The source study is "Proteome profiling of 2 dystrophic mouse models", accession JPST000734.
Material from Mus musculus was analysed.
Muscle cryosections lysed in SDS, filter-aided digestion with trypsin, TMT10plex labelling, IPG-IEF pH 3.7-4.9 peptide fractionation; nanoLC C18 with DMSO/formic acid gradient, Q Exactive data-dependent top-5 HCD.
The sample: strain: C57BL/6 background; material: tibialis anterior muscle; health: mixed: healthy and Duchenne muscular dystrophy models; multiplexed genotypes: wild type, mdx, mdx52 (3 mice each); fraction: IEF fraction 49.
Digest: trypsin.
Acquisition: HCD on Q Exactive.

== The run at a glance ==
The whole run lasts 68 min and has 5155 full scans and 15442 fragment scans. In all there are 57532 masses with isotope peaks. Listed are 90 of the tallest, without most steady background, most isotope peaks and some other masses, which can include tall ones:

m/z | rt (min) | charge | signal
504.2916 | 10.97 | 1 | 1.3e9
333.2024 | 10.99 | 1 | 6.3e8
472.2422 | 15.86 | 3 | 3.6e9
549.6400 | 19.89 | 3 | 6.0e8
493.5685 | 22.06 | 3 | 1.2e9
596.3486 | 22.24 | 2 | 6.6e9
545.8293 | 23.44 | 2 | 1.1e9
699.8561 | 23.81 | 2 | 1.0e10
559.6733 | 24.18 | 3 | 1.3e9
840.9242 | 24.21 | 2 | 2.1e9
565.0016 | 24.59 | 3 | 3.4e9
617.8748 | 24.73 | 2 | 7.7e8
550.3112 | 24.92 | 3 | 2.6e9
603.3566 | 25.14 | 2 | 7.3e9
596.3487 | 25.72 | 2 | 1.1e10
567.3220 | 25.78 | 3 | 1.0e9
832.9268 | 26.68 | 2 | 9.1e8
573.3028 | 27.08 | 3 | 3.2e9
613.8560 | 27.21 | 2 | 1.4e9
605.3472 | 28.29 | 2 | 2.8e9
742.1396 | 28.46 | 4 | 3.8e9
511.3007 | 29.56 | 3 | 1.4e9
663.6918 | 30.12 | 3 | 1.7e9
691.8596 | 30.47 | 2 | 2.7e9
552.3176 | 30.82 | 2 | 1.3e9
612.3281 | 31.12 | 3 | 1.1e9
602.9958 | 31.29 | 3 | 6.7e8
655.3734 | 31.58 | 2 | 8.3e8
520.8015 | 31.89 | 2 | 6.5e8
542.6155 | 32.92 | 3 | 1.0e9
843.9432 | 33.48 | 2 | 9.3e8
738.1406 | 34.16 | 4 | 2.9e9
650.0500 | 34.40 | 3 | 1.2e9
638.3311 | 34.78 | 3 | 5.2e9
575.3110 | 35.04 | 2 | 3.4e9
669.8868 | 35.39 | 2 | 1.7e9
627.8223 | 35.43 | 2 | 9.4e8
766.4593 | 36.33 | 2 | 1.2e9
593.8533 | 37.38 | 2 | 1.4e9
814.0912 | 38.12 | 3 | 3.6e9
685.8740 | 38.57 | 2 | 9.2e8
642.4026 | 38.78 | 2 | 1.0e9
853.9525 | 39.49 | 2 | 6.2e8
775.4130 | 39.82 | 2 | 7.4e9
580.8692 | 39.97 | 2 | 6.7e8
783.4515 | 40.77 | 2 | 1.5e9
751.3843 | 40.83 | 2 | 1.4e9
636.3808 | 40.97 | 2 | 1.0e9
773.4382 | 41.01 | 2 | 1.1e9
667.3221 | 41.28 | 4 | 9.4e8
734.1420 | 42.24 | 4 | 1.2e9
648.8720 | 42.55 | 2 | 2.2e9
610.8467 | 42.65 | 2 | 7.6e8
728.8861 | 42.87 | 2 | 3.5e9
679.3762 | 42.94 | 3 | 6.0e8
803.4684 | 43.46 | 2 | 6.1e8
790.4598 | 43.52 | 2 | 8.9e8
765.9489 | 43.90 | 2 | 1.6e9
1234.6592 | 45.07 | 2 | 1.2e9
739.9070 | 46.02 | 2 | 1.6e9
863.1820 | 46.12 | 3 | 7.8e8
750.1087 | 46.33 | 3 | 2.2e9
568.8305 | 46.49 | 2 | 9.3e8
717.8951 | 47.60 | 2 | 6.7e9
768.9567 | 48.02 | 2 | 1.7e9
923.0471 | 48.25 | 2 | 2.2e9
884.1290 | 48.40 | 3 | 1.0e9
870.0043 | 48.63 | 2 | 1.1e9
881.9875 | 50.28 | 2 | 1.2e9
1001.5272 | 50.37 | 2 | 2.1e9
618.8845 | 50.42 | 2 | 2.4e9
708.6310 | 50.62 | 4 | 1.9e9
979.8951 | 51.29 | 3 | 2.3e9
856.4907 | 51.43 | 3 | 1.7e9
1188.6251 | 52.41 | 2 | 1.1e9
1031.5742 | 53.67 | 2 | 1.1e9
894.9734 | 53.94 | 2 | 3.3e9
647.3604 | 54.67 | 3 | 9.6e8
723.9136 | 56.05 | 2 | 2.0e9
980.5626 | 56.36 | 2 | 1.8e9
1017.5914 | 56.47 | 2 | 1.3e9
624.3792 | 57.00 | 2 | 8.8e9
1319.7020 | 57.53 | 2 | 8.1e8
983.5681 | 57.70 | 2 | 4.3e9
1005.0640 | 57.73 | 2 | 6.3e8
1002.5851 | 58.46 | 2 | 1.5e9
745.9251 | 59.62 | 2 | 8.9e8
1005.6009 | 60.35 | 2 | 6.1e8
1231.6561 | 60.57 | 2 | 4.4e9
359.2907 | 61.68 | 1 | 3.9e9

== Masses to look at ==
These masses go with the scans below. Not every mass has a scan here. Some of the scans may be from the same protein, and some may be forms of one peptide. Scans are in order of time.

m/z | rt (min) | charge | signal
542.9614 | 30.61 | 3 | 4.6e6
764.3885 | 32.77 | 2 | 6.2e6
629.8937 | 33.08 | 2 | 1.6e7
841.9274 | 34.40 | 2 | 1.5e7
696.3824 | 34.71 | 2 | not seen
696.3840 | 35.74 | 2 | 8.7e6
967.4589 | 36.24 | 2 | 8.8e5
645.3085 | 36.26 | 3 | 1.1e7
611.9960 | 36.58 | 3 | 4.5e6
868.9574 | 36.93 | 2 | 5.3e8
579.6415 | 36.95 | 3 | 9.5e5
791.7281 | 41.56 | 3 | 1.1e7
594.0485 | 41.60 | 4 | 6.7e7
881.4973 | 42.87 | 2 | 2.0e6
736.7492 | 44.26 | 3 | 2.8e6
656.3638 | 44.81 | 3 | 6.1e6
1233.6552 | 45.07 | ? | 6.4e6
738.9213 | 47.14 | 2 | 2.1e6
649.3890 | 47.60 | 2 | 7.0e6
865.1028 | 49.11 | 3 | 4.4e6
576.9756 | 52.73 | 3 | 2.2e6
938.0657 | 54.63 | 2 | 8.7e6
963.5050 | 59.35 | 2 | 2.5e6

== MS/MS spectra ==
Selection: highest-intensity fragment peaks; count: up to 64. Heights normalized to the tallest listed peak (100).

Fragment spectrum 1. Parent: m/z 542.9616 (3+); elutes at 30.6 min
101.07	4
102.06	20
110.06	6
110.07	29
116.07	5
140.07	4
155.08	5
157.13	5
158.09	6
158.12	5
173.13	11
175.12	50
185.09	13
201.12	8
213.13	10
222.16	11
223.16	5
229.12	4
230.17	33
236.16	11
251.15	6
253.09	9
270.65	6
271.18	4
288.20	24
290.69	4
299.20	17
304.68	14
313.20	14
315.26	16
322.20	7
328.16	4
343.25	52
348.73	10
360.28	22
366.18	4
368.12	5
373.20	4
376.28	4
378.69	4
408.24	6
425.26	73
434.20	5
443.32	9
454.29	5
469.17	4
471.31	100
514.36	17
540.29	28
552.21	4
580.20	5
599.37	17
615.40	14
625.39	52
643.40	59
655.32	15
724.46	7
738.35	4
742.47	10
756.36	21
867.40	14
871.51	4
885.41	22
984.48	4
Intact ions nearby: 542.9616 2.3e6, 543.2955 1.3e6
First choice: (+229.16)-LQATVETDDHIR, near certain, 99%
Fragment annotation: 101.07 = immonium Q, 102.06 = immonium E, 110.07 = immonium H, 158.09 = y1-17, 173.13 = internal TV-28, 175.12 = y1, 201.12 = internal TV, 213.13 = y3^2, 223.16 = internal HI-28, 229.12 = internal VE, 230.17 = whole tag, 251.15 = internal HI, 253.09 = internal DH, 270.65 = y4^2, 271.18 = y2-17, 288.20 = y2, 315.26 = a1, 328.16 = y5^2, 343.25 = b1, 366.18 = internal DHI, 368.12 = internal DDH, 378.69 = y6^2, 408.24 = y3-17, 425.26 = y3, 434.20 = y7-18^2, 443.32 = a2, 454.29 = b2-17, 469.17 = internal TDDH, 471.31 = b2, 514.36 = a3, 540.29 = y4, 615.40 = a4, 625.39 = b4-18, 643.40 = b4, 655.32 = y5, 724.46 = b5-18, 738.35 = y6-18, 742.47 = b5, 756.36 = y6, 867.40 = y7-18, 871.51 = b6, 885.41 = y7, 984.48 = y8

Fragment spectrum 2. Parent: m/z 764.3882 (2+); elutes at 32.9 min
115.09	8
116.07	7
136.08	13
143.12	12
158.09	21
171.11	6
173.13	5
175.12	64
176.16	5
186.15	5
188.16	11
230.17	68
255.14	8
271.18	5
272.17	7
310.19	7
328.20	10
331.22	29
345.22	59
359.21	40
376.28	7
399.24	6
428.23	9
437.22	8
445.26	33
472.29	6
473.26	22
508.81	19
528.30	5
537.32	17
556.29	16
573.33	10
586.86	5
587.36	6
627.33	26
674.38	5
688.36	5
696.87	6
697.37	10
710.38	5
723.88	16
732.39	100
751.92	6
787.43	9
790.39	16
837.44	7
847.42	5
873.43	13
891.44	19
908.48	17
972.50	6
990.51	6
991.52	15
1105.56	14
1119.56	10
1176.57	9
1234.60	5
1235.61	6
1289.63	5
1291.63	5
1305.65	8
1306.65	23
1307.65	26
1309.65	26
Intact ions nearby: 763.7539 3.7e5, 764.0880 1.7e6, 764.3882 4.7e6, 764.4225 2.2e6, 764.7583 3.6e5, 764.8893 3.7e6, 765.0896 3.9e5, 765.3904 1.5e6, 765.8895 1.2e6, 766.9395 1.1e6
First choice: (+229.16)-ENM(+15.99)AYTVEGIR, near certain, 99%
Fragment annotation: 136.08 = immonium Y, 158.09 = y1-17, 175.12 = y1, 230.17 = whole tag, 271.18 = y2-17, 328.20 = y3-17, 331.22 = a1, 345.22 = y3, 359.21 = b1, 445.26 = a2, 473.26 = b2, 556.29 = b3-64, 573.33 = y5, 627.33 = b4-64, 674.38 = y6, 732.39 = prec-64^2, 790.39 = b5-64, 837.44 = y7, 891.44 = b6-64, 908.48 = y8, 990.51 = b7-64, 991.52 = y9-64, 1105.56 = y10-64, 1119.56 = b8-64, 1176.57 = b9-64

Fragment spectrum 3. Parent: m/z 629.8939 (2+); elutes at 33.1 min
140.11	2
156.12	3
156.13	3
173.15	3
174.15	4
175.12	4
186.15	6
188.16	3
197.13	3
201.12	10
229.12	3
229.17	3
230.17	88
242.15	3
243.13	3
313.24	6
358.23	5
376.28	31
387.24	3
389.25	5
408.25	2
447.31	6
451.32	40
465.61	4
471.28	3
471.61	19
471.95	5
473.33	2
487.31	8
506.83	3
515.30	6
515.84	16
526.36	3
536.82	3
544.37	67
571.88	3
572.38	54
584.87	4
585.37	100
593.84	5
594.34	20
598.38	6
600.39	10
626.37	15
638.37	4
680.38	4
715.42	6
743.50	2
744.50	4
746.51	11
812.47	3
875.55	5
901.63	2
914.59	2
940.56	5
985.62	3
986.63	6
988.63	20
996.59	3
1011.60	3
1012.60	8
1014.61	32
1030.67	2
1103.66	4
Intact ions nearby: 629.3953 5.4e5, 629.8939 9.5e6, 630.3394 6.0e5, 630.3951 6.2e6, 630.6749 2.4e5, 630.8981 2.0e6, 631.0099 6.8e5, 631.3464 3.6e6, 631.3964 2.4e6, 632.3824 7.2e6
First choice: (+42.01)-ISK(+229.16)DPAK(+229.16), near certain, 99%
Fragment annotation: 230.17 = whole tag, 243.13 = b2, 376.28 = y1, 447.31 = y2, 526.36 = y3-18, 544.37 = y3, 600.39 = b3, 715.42 = b4, 812.47 = b5

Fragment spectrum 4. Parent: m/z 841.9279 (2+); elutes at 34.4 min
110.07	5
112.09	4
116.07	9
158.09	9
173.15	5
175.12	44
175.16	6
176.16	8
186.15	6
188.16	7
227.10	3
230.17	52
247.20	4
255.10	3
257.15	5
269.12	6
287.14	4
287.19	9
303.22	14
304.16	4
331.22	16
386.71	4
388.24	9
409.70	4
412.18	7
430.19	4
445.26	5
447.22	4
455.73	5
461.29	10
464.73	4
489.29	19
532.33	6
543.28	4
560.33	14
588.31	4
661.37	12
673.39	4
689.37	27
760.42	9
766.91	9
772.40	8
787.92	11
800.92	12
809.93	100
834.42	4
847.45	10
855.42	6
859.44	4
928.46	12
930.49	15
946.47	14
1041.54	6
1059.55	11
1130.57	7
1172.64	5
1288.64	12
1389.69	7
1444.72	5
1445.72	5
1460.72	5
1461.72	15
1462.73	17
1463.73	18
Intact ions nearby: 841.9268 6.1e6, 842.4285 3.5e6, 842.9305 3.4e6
First choice: (+229.16)-TGTAEM(+15.99)SSILE(+14.02)ER, very likely, 90%
Fragment annotation: 112.09 = immonium R-17, 158.09 = y1-17, 175.12 = y1, 230.17 = whole tag, 287.14 = y2-17, 303.22 = a1, 304.16 = y2, 331.22 = b1, 388.24 = b2, 430.19 = y3-17, 447.22 = y3, 461.29 = a3, 489.29 = b3, 532.33 = a4, 543.28 = y4-17, 560.33 = b4, 661.37 = a5, 673.39 = y5, 689.37 = b5, 760.42 = y6, 772.40 = b6-64, 809.93 = prec-64^2, 847.45 = y7, 859.44 = b7-64, 930.49 = y8-64, 946.47 = b8-64, 1130.57 = y10-64, 1172.64 = b10-64, 1288.64 = y12-64

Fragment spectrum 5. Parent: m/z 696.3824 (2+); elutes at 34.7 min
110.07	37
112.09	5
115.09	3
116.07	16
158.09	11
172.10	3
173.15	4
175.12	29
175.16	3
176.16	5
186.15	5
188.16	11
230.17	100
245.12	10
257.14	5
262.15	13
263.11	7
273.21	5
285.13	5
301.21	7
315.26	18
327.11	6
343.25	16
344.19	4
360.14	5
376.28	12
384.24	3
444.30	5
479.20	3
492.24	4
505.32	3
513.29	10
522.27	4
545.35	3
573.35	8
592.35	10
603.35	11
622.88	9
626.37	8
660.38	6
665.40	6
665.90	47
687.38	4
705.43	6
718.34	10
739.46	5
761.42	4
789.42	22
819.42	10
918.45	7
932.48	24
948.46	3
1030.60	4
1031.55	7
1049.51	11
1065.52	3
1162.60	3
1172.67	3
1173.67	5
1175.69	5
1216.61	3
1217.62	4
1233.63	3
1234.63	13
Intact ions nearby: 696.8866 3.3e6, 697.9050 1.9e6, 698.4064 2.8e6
First choice: (+229.16)-ITESEE(+14.02)VVSR, very likely, 90%
Fragment annotation: 112.09 = immonium R-17, 158.09 = y1-17, 175.12 = y1, 230.17 = whole tag, 245.12 = y2-17, 262.15 = y2, 315.26 = a1, 343.25 = b1, 344.19 = y3-17, 360.14 = internal SEE(+14.02), 444.30 = b2, 545.35 = a3, 573.35 = b3, 603.35 = y5, 660.38 = b4, 687.38 = prec-18^2, 761.42 = a5, 789.42 = b5, 819.42 = y7, 932.48 = b6, 948.46 = y8, 1031.55 = b7, 1049.51 = y9

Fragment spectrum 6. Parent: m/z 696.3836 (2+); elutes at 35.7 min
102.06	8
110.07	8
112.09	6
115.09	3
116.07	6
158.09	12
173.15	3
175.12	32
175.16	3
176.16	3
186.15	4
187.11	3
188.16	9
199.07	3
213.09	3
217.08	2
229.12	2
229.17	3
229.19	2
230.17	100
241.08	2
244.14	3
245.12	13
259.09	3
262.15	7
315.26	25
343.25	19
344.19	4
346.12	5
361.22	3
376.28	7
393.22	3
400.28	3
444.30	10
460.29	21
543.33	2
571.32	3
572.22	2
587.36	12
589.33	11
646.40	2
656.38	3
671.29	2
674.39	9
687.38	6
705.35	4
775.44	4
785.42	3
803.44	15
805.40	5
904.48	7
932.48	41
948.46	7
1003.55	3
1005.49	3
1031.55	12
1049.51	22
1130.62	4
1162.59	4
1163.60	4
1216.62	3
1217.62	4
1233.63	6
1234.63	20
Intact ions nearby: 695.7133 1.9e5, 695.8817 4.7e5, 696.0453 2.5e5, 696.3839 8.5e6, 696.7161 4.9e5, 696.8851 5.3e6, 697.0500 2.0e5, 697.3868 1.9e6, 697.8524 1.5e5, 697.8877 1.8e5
The same precursor as scan 5. A modification may sit on another residue here, which would move the fragments between the two sites. The peaks in common include scan 5's b1, b2, b6, b7, y1, y2, y8 and y9.
First choice: (+229.16)-ITE(+14.02)SEEVVSR, very likely, 90%
Fragment annotation: 102.06 = immonium E, 112.09 = immonium R-17, 158.09 = y1-17, 175.12 = y1, 187.11 = internal VS, 199.07 = internal SE-18, 217.08 = internal SE, 229.12 = internal EV, 230.17 = whole tag, 241.08 = internal EE-18, 244.14 = y2-18, 245.12 = y2-17, 259.09 = internal EE, 262.15 = y2, 315.26 = a1, 343.25 = b1, 344.19 = y3-17, 346.12 = internal SEE, 361.22 = y3, 444.30 = b2, 460.29 = y4, 571.32 = y5-18, 587.36 = b3, 589.33 = y5, 646.40 = a4, 656.38 = b4-18, 674.39 = b4, 687.38 = prec-18^2, 775.44 = a5, 785.42 = b5-18, 803.44 = b5, 805.40 = y7, 904.48 = a6, 932.48 = b6, 948.46 = y8, 1003.55 = a7, 1031.55 = b7, 1049.51 = y9, 1130.62 = b8

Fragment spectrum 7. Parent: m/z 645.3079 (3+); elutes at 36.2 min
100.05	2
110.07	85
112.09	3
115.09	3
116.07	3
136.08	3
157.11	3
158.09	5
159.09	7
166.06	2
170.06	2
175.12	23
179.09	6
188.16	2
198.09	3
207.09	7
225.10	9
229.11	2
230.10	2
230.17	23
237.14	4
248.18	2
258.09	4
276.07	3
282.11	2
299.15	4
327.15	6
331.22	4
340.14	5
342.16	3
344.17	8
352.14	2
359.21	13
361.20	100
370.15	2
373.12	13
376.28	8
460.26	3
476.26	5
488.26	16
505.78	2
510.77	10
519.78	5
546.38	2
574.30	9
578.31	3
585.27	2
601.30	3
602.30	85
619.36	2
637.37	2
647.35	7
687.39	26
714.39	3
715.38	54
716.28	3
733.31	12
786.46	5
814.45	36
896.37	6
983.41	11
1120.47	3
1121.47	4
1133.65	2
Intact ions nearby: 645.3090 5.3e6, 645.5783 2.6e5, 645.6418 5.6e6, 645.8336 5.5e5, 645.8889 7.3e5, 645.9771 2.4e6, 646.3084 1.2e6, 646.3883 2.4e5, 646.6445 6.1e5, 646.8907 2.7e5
First choice: (+229.16)-EENIVHSYPC(+57.02)DWR, near certain, 99%
Fragment annotation: 110.07 = immonium H, 112.09 = immonium R-17, 136.08 = immonium Y, 157.11 = y1-18, 158.09 = y1-17, 159.09 = immonium W, 175.12 = y1, 207.09 = internal HS-18, 225.10 = internal HS, 230.10 = internal PC(+57.02)-28, 230.17 = whole tag, 237.14 = internal VH, 258.09 = internal PC(+57.02), 276.07 = internal C(+57.02)D, 331.22 = a1, 344.17 = y2-17, 359.21 = b1, 361.20 = y2, 373.12 = internal PC(+57.02)D, 460.26 = a2, 476.26 = b6^2, 488.26 = b2, 510.77 = b7-18^2, 519.78 = b7^2, 574.30 = a3, 585.27 = b3-17, 602.30 = b3, 687.39 = a4, 715.38 = b4, 716.28 = y5-17, 733.31 = y5, 786.46 = a5, 814.45 = b5, 896.37 = y6, 983.41 = y7, 1120.47 = y8, 1121.47 = y8+i

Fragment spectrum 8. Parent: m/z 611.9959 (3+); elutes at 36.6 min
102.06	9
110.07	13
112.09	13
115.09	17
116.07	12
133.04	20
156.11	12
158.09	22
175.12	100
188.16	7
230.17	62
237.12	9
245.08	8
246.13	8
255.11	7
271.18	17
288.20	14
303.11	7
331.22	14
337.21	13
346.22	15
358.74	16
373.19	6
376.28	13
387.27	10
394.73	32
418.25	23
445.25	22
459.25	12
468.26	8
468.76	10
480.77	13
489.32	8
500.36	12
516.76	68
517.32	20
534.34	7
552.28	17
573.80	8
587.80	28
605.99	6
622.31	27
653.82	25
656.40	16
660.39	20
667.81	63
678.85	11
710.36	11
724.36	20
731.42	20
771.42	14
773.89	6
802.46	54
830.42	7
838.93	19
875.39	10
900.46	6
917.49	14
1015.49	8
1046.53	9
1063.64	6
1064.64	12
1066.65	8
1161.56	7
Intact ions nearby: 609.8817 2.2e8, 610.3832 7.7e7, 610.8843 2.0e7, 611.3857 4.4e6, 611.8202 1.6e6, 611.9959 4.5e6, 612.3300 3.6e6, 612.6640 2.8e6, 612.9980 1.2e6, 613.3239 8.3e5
First choice: (+229.16)-TSVRDEDAAC(+57.02)LVLR, near certain, 99%
Fragment annotation: 102.06 = immonium E, 112.09 = immonium R-17, 133.04 = immonium C(cam), 158.09 = y1-17, 175.12 = y1, 230.17 = whole tag, 245.08 = internal DE, 271.18 = y2-17, 288.20 = y2, 303.11 = internal AAC(+57.02), 331.22 = b1, 337.21 = b4^2, 373.19 = internal C(+57.02)LV, 387.27 = y3, 394.73 = b5^2, 418.25 = b2, 459.25 = b6^2, 489.32 = a3, 500.36 = y4, 516.76 = b7^2, 517.32 = b3, 552.28 = b8^2, 587.80 = b9^2, 605.99 = prec-18^3, 656.40 = b4-17, 660.39 = y5, 667.81 = b10^2, 724.36 = b11^2, 731.42 = y6, 771.42 = b5-17, 773.89 = b12^2, 802.46 = y7, 900.46 = b6-17, 917.49 = b6, 1015.49 = b7-17, 1046.53 = y9, 1161.56 = y10

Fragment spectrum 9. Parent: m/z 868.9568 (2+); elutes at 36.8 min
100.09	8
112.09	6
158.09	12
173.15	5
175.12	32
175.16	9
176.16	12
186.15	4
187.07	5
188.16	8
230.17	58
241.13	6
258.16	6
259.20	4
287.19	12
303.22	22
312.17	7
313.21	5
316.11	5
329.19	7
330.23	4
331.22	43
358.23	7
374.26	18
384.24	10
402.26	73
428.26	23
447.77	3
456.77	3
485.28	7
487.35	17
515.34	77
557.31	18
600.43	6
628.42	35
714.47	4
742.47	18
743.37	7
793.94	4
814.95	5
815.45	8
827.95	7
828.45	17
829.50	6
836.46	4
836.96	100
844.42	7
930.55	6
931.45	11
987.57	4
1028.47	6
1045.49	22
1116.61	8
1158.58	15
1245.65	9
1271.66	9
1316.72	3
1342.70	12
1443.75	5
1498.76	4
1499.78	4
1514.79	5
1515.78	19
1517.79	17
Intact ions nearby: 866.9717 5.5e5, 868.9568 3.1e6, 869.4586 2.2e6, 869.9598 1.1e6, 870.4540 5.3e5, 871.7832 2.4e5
First choice: (+229.16)-TALINSTGEEVAM(+15.99)R, near certain, 99%
Fragment annotation: 112.09 = immonium R-17, 158.09 = y1-17, 175.12 = y1, 187.07 = internal GE, 230.17 = whole tag, 258.16 = y2-64, 303.22 = a1, 316.11 = internal GEE, 329.19 = y3-64, 331.22 = b1, 374.26 = a2, 384.24 = b2-18, 402.26 = b2, 428.26 = y4-64, 487.35 = a3, 515.34 = b3, 557.31 = y5-64, 600.43 = a4, 628.42 = b4, 714.47 = a5, 742.47 = b5, 743.37 = y7-64, 829.50 = b6, 836.96 = prec-64^2, 844.42 = y8-64, 930.55 = b7, 931.45 = y9-64, 987.57 = b8, 1045.49 = y10-64, 1116.61 = b9, 1158.58 = y11-64, 1245.65 = b10, 1271.66 = y12-64, 1342.70 = y13-64

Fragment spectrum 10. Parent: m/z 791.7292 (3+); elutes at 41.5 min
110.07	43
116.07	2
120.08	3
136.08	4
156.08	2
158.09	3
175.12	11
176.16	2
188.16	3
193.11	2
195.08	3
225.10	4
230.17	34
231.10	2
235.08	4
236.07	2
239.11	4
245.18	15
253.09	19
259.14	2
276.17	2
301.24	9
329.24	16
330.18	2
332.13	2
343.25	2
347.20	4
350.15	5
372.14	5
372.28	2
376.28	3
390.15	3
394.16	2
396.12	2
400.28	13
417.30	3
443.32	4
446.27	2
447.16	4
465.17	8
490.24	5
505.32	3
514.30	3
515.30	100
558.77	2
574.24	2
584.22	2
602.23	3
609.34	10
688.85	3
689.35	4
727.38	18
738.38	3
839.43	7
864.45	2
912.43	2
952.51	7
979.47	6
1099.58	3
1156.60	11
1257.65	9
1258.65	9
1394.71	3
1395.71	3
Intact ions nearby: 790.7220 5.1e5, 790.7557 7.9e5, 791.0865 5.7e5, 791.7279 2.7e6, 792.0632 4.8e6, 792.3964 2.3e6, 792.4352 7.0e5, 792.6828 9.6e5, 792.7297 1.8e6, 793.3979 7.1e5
First choice: (+229.16)-VADPDHDHTGFLTEYVATR, near certain, 99%
Fragment annotation: 110.07 = immonium H, 120.08 = immonium F, 136.08 = immonium Y, 158.09 = y1-17, 175.12 = y1, 225.10 = internal DH-28, 230.17 = whole tag, 231.10 = internal TE, 239.11 = internal HT, 253.09 = internal DH, 259.14 = y2-17, 276.17 = y2, 301.24 = a1, 329.24 = b1, 330.18 = y3-17, 347.20 = y3, 350.15 = internal PDH, 372.28 = a2, 390.15 = internal HDH, 394.16 = internal TEY, 400.28 = b2, 446.27 = y4, 465.17 = internal DPDH, 490.24 = b7^2, 515.30 = b3, 558.77 = b8^2, 602.23 = internal PDHDH, 609.34 = y5, 688.85 = y12-18^2, 689.35 = y12-18^2+i, 727.38 = b5, 738.38 = y6, 839.43 = y7, 864.45 = b6, 952.51 = y8, 979.47 = b7, 1099.58 = y9, 1156.60 = y10, 1257.65 = y11, 1258.65 = y11+i, 1394.71 = y12, 1395.71 = y12+i

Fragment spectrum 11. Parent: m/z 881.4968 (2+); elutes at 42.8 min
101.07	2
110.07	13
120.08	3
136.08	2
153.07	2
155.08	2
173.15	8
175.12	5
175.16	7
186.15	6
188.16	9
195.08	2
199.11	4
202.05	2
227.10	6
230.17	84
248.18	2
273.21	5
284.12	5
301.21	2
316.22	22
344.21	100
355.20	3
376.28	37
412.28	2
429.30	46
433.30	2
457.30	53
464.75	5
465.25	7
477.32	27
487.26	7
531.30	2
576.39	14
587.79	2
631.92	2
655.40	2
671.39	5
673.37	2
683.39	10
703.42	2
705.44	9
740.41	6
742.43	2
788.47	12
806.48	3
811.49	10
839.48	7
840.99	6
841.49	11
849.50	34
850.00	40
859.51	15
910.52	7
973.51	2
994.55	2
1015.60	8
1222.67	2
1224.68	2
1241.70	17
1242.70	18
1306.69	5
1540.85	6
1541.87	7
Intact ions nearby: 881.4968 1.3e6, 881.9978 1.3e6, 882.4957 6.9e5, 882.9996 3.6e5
First choice: (+229.16)-NLPEGVAM(+15.99)EVTK(+229.16), near certain, 99%
Fragment annotation: 199.11 = internal PE-28, 227.10 = internal PE, 230.17 = whole tag, 284.12 = internal PEG, 316.22 = a1, 344.21 = b1, 376.28 = y1, 429.30 = a2, 457.30 = b2, 477.32 = y2, 531.30 = y8-18^2, 576.39 = y3, 655.40 = a4, 683.39 = b4, 705.44 = y4, 740.41 = b5, 788.47 = y5-64, 811.49 = a6, 839.48 = b6, 849.50 = prec-64^2, 850.00 = prec-64^2+i, 859.51 = y6-64, 910.52 = b7, 1015.60 = y8-64, 1241.70 = y10-64, 1242.70 = y10-64+i

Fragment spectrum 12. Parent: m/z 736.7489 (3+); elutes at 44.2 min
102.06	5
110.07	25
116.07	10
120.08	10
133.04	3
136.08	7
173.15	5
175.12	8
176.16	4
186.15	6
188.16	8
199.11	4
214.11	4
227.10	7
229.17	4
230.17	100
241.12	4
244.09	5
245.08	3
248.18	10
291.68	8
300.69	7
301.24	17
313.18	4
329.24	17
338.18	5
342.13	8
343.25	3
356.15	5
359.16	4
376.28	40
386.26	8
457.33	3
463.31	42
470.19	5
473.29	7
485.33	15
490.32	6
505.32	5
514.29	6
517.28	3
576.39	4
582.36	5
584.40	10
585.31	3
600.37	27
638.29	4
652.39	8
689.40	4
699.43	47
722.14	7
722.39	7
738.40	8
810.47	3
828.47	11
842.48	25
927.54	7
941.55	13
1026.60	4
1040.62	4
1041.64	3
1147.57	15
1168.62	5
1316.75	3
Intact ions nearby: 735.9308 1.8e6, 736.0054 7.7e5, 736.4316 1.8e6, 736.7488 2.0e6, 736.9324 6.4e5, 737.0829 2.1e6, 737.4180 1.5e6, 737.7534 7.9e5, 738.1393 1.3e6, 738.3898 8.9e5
First choice: (+229.16)-VGVVDE(+14.02)VVPEDQVHSK(+229.16), likely, 65%; alternatively (+229.16)-VGVVD(+14.02)EVVPEDQVHSK(+229.16), long shot, 20%
The site of the modification is ambiguous.
Fragment annotation for the leading candidate: 102.06 = immonium E, 110.07 = immonium H, 199.11 = internal PE-28, 227.10 = internal PE, 230.17 = whole tag, 244.09 = internal DQ, 245.08 = internal ED, 291.68 = y3-18^2, 300.69 = y3^2, 301.24 = a1, 329.24 = b1, 342.13 = internal PED, 376.28 = y1, 386.26 = b2, 457.33 = a3, 463.31 = y2, 470.19 = internal PEDQ, 485.33 = b3, 582.36 = y3-18, 584.40 = b4, 600.37 = y3, 699.43 = b5, 810.47 = y5-17, 842.48 = b6, 941.55 = b7, 1040.62 = b8, 1168.62 = y8

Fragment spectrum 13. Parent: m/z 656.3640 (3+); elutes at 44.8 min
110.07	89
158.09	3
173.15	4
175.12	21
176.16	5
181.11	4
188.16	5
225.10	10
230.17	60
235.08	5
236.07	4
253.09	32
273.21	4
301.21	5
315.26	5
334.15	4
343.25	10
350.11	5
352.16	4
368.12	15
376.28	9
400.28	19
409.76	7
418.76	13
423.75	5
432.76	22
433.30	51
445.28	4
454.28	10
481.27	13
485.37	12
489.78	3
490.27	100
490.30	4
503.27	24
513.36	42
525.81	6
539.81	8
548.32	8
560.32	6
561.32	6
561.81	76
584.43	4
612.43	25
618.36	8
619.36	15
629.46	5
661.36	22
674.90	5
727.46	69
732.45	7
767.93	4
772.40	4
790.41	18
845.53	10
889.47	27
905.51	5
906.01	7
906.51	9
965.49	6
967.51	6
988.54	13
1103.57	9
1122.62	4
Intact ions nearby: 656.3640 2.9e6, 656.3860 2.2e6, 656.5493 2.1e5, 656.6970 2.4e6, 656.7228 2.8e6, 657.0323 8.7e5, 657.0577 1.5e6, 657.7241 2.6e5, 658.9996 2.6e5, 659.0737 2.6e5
First choice: (+229.16)-LGLVDHDVVETSNLAR, near certain, 99%
Fragment annotation: 110.07 = immonium H, 158.09 = y1-17, 175.12 = y1, 225.10 = internal DH-28, 230.17 = whole tag, 253.09 = internal DH, 315.26 = a1, 343.25 = b1, 352.16 = internal VDH, 368.12 = internal DHD, 400.28 = b2, 423.75 = b6-18^2, 432.76 = b6^2, 481.27 = b7-18^2, 485.37 = a3, 490.27 = b7^2, 513.36 = b3, 539.81 = b8^2, 560.32 = y5, 584.43 = a4, 612.43 = b4, 661.36 = y6, 727.46 = b5, 772.40 = y7-18, 790.41 = y7, 889.47 = y8, 988.54 = y9, 1103.57 = y10

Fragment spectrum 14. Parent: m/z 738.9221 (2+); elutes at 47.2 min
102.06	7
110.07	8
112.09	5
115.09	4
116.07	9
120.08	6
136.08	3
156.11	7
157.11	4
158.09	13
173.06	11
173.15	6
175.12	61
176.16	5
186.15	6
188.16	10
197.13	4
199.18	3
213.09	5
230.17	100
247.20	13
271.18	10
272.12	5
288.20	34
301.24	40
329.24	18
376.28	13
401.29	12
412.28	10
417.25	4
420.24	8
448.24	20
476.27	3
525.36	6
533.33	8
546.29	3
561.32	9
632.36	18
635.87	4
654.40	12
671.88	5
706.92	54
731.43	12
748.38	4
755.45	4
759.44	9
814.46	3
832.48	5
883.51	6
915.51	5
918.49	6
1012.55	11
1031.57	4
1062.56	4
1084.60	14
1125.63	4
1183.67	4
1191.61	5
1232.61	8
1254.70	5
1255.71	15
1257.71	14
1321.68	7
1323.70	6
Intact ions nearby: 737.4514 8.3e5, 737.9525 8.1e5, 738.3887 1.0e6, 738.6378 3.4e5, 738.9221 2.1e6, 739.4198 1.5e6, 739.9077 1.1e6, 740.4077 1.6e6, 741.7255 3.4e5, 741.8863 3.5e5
First choice: (+229.16)-VM(+15.99)LETQELLR, near certain, 99%
Fragment annotation: 102.06 = immonium E, 112.09 = immonium R-17, 157.11 = y1-18, 158.09 = y1-17, 175.12 = y1, 230.17 = whole tag, 271.18 = y2-17, 288.20 = y2, 301.24 = a1, 329.24 = b1, 401.29 = y3, 412.28 = b2-64, 476.27 = b2, 525.36 = b3-64, 654.40 = b4-64, 706.92 = prec-64^2, 755.45 = b5-64, 759.44 = y6, 883.51 = b6-64, 1012.55 = b7-64, 1084.60 = y9-64, 1125.63 = b8-64

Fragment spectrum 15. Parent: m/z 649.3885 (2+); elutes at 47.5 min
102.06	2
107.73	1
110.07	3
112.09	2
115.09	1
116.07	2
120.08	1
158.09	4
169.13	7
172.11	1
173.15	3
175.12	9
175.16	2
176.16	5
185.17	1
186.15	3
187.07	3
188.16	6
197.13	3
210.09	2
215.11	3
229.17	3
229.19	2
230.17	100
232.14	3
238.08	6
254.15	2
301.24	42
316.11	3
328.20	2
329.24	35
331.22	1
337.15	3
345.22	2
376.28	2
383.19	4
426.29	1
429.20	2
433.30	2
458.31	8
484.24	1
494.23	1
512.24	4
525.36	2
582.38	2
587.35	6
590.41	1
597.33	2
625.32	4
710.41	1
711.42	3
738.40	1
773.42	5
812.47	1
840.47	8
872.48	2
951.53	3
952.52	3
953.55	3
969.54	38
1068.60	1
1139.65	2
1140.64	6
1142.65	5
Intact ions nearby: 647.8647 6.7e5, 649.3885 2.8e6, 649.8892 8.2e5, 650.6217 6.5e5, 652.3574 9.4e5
First choice: (+229.16)-VPVGEELLGR, near certain, 99%
Fragment annotation: 102.06 = immonium E, 112.09 = immonium R-17, 158.09 = y1-17, 169.13 = internal PV-28, 175.12 = y1, 187.07 = internal GE, 197.13 = internal PV, 215.11 = y2-17, 230.17 = whole tag, 232.14 = y2, 254.15 = internal PVG, 301.24 = a1, 316.11 = internal GEE, 328.20 = y3-17, 329.24 = b1, 345.22 = y3, 383.19 = internal PVGE, 426.29 = b2, 429.20 = internal GEEL, 458.31 = y4, 512.24 = internal PVGEE, 525.36 = b3, 582.38 = b4, 587.35 = y5, 625.32 = internal PVGEEL, 711.42 = b5, 773.42 = y7, 812.47 = a6, 840.47 = b6, 872.48 = y8, 951.53 = y9-18, 952.52 = y9-17, 953.55 = b7, 969.54 = y9

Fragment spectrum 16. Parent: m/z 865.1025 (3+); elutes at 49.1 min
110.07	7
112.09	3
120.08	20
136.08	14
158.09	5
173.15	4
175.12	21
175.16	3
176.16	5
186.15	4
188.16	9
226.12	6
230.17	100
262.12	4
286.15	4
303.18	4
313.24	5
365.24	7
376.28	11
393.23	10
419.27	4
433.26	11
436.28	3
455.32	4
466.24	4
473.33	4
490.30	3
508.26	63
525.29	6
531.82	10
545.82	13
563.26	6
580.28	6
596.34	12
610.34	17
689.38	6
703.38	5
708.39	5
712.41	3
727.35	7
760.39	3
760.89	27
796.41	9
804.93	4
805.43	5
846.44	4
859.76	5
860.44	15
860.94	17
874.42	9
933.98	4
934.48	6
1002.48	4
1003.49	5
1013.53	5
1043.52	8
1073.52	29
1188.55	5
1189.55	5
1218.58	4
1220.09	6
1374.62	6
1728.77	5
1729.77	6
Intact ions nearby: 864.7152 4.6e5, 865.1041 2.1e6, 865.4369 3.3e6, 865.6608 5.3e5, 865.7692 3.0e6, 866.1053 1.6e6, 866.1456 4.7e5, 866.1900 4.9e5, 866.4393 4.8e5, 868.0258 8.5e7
First choice: (+229.16)-YDK(+229.16)PQEWDAQFFNYQR, near certain, 99%
Fragment annotation: 112.09 = immonium R-17, 120.08 = immonium F, 136.08 = immonium Y, 158.09 = y1-17, 175.12 = y1, 226.12 = internal PQ, 230.17 = whole tag, 262.12 = internal FN, 286.15 = y2-17, 303.18 = y2, 365.24 = a1, 393.23 = b1, 433.26 = b3^2, 455.32 = internal K(+229.16)P, 466.24 = y3, 508.26 = b2, 545.82 = b5^2, 563.26 = y4-17, 580.28 = y4, 610.34 = b6^2, 703.38 = b7^2, 727.35 = y5, 760.89 = b8^2, 796.41 = b9^2, 860.44 = b10^2, 860.94 = b10^2+i, 874.42 = y6, 933.98 = b11^2, 934.48 = b11^2+i, 1002.48 = y7, 1043.52 = y14^2, 1073.52 = y8, 1188.55 = y9, 1189.55 = y9+i, 1374.62 = y10, 1728.77 = y13, 1729.77 = y13+i

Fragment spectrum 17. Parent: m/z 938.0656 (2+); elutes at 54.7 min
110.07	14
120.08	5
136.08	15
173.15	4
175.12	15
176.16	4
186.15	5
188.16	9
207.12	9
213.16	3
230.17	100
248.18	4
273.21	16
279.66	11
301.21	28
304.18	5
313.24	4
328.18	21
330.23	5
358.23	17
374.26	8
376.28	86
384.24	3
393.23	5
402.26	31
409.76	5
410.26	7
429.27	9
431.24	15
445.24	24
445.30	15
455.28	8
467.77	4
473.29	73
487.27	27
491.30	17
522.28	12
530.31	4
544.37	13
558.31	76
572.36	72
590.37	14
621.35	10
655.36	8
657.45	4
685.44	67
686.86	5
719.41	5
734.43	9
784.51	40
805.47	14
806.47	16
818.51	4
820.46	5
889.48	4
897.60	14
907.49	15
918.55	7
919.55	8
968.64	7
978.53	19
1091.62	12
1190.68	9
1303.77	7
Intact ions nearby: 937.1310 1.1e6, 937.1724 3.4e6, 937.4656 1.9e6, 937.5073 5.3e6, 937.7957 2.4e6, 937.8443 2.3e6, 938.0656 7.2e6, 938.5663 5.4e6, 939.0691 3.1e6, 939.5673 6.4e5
First choice: (+229.16)-ATAVLVIASTEVDK(+229.16), near certain, 99%
Fragment annotation: 213.16 = internal VL, 230.17 = whole tag, 273.21 = a1, 301.21 = b1, 374.26 = a2, 376.28 = y1, 384.24 = b2-18, 402.26 = b2, 445.30 = a3, 455.28 = b3-18, 473.29 = b3, 491.30 = y2, 544.37 = a4, 572.36 = b4, 590.37 = y3, 657.45 = a5, 685.44 = b5, 719.41 = y4, 784.51 = b6, 820.46 = y5, 889.48 = y6-18, 897.60 = b7, 907.49 = y6, 968.64 = b8, 978.53 = y7, 1091.62 = y8, 1190.68 = y9, 1303.77 = y10

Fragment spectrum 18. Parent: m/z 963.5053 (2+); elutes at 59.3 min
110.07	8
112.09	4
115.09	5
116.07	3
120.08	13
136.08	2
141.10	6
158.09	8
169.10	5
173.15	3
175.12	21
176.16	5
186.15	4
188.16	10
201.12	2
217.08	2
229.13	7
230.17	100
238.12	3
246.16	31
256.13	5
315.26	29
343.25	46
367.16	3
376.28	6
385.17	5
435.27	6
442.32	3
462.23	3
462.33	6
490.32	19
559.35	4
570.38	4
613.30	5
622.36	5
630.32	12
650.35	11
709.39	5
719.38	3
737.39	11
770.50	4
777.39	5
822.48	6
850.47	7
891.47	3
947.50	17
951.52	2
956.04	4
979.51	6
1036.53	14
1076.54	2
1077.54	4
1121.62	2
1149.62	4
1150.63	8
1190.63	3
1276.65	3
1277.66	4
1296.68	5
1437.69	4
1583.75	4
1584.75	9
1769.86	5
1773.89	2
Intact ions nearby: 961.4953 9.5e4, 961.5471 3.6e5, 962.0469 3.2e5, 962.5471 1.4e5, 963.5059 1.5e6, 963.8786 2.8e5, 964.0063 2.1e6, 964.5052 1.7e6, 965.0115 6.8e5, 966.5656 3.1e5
First choice: (+229.16)-LFC(+57.02)SLEGLFPASEAR, near certain, 99%
Fragment annotation: 112.09 = immonium R-17, 120.08 = immonium F, 141.10 = internal PA-28, 158.09 = y1-17, 169.10 = internal PA, 175.12 = y1, 201.12 = internal SL, 217.08 = internal SE, 229.13 = y2-17, 230.17 = whole tag, 238.12 = internal PAS-18, 246.16 = y2, 256.13 = internal PAS, 315.26 = a1, 343.25 = b1, 385.17 = internal PASE, 462.23 = y4, 462.33 = a2, 490.32 = b2, 613.30 = y6-17, 622.36 = a3, 630.32 = y6, 650.35 = b3, 709.39 = a4, 719.38 = b4-18, 737.39 = b4, 777.39 = y7, 822.48 = a5, 850.47 = b5, 947.50 = y9, 951.52 = a6, 979.51 = b6, 1036.53 = b7, 1076.54 = y10, 1121.62 = a8, 1149.62 = b8, 1276.65 = y12, 1277.66 = y12+i, 1296.68 = b9, 1583.75 = y14

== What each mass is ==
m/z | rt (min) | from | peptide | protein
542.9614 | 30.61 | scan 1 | (+229.16)-LQATVETDDHIR | Lrba
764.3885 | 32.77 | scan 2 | (+229.16)-ENM(+15.99)AYTVEGIR | Uqcrc2
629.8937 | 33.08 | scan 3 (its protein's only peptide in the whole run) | (+42.01)-ISK(+229.16)DPAK(+229.16) | Dennd2c (rests on one peptide)
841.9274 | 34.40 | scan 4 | (+229.16)-TGTAEM(+15.99)SSILE(+14.02)ER | Atp5f1a
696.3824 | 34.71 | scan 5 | (+229.16)-ITESEE(+14.02)VVSR | Lmna
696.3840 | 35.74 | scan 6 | (+229.16)-ITE(+14.02)SEEVVSR | Lmna
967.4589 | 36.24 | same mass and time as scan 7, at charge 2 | (+229.16)-EENIVHSYPC(+57.02)DWR | Iars2
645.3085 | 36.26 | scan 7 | (+229.16)-EENIVHSYPC(+57.02)DWR | Iars2
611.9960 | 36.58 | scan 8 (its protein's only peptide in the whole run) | (+229.16)-TSVRDEDAAC(+57.02)LVLR | Neu3 (rests on one peptide)
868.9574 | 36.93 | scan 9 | (+229.16)-TALINSTGEEVAM(+15.99)R | Lmna
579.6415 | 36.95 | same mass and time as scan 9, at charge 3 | (+229.16)-TALINSTGEEVAM(+15.99)R | Lmna
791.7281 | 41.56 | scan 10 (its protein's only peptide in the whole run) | (+229.16)-VADPDHDHTGFLTEYVATR | Mapk1 (rests on one peptide)
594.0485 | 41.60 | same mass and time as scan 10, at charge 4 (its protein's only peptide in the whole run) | (+229.16)-VADPDHDHTGFLTEYVATR | Mapk1 (rests on one peptide)
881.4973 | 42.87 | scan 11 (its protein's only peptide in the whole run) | (+229.16)-NLPEGVAM(+15.99)EVTK(+229.16) | Mrps10 (rests on one peptide)
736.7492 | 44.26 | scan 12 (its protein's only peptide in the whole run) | (+229.16)-VGVVDE(+14.02)VVPEDQVHSK(+229.16) (site uncertain) | Eci1 (rests on one peptide)
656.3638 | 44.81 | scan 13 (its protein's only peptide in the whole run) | (+229.16)-LGLVDHDVVETSNLAR | Mocs3 (rests on one peptide)
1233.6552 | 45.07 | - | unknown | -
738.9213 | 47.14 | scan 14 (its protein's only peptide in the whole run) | (+229.16)-VM(+15.99)LETQELLR | Pard3 (rests on one peptide)
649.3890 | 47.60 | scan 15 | (+229.16)-VPVGEELLGR | Atp5f1a
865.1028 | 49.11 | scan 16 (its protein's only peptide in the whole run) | (+229.16)-YDK(+229.16)PQEWDAQFFNYQR | Man2a2 (rests on one peptide)
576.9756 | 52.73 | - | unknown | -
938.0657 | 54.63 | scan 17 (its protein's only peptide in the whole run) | (+229.16)-ATAVLVIASTEVDK(+229.16) | Eif2a (rests on one peptide)
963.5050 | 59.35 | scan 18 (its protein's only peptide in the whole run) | (+229.16)-LFC(+57.02)SLEGLFPASEAR | Icam1 (rests on one peptide)

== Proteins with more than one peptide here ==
- Scans 4 and 15: 2 peptides of ATP synthase F(1) complex subunit alpha, mitochondrial (Atp5f1a, Q03265). These scans cover residues 46-58 and 140-149 of its 553 residues.
- Scans 5, 6 and 9: 2 peptides of Prelamin-A/C (Lmna, P48678). These scans cover residues 63-72 and 528-541 of its 665 residues.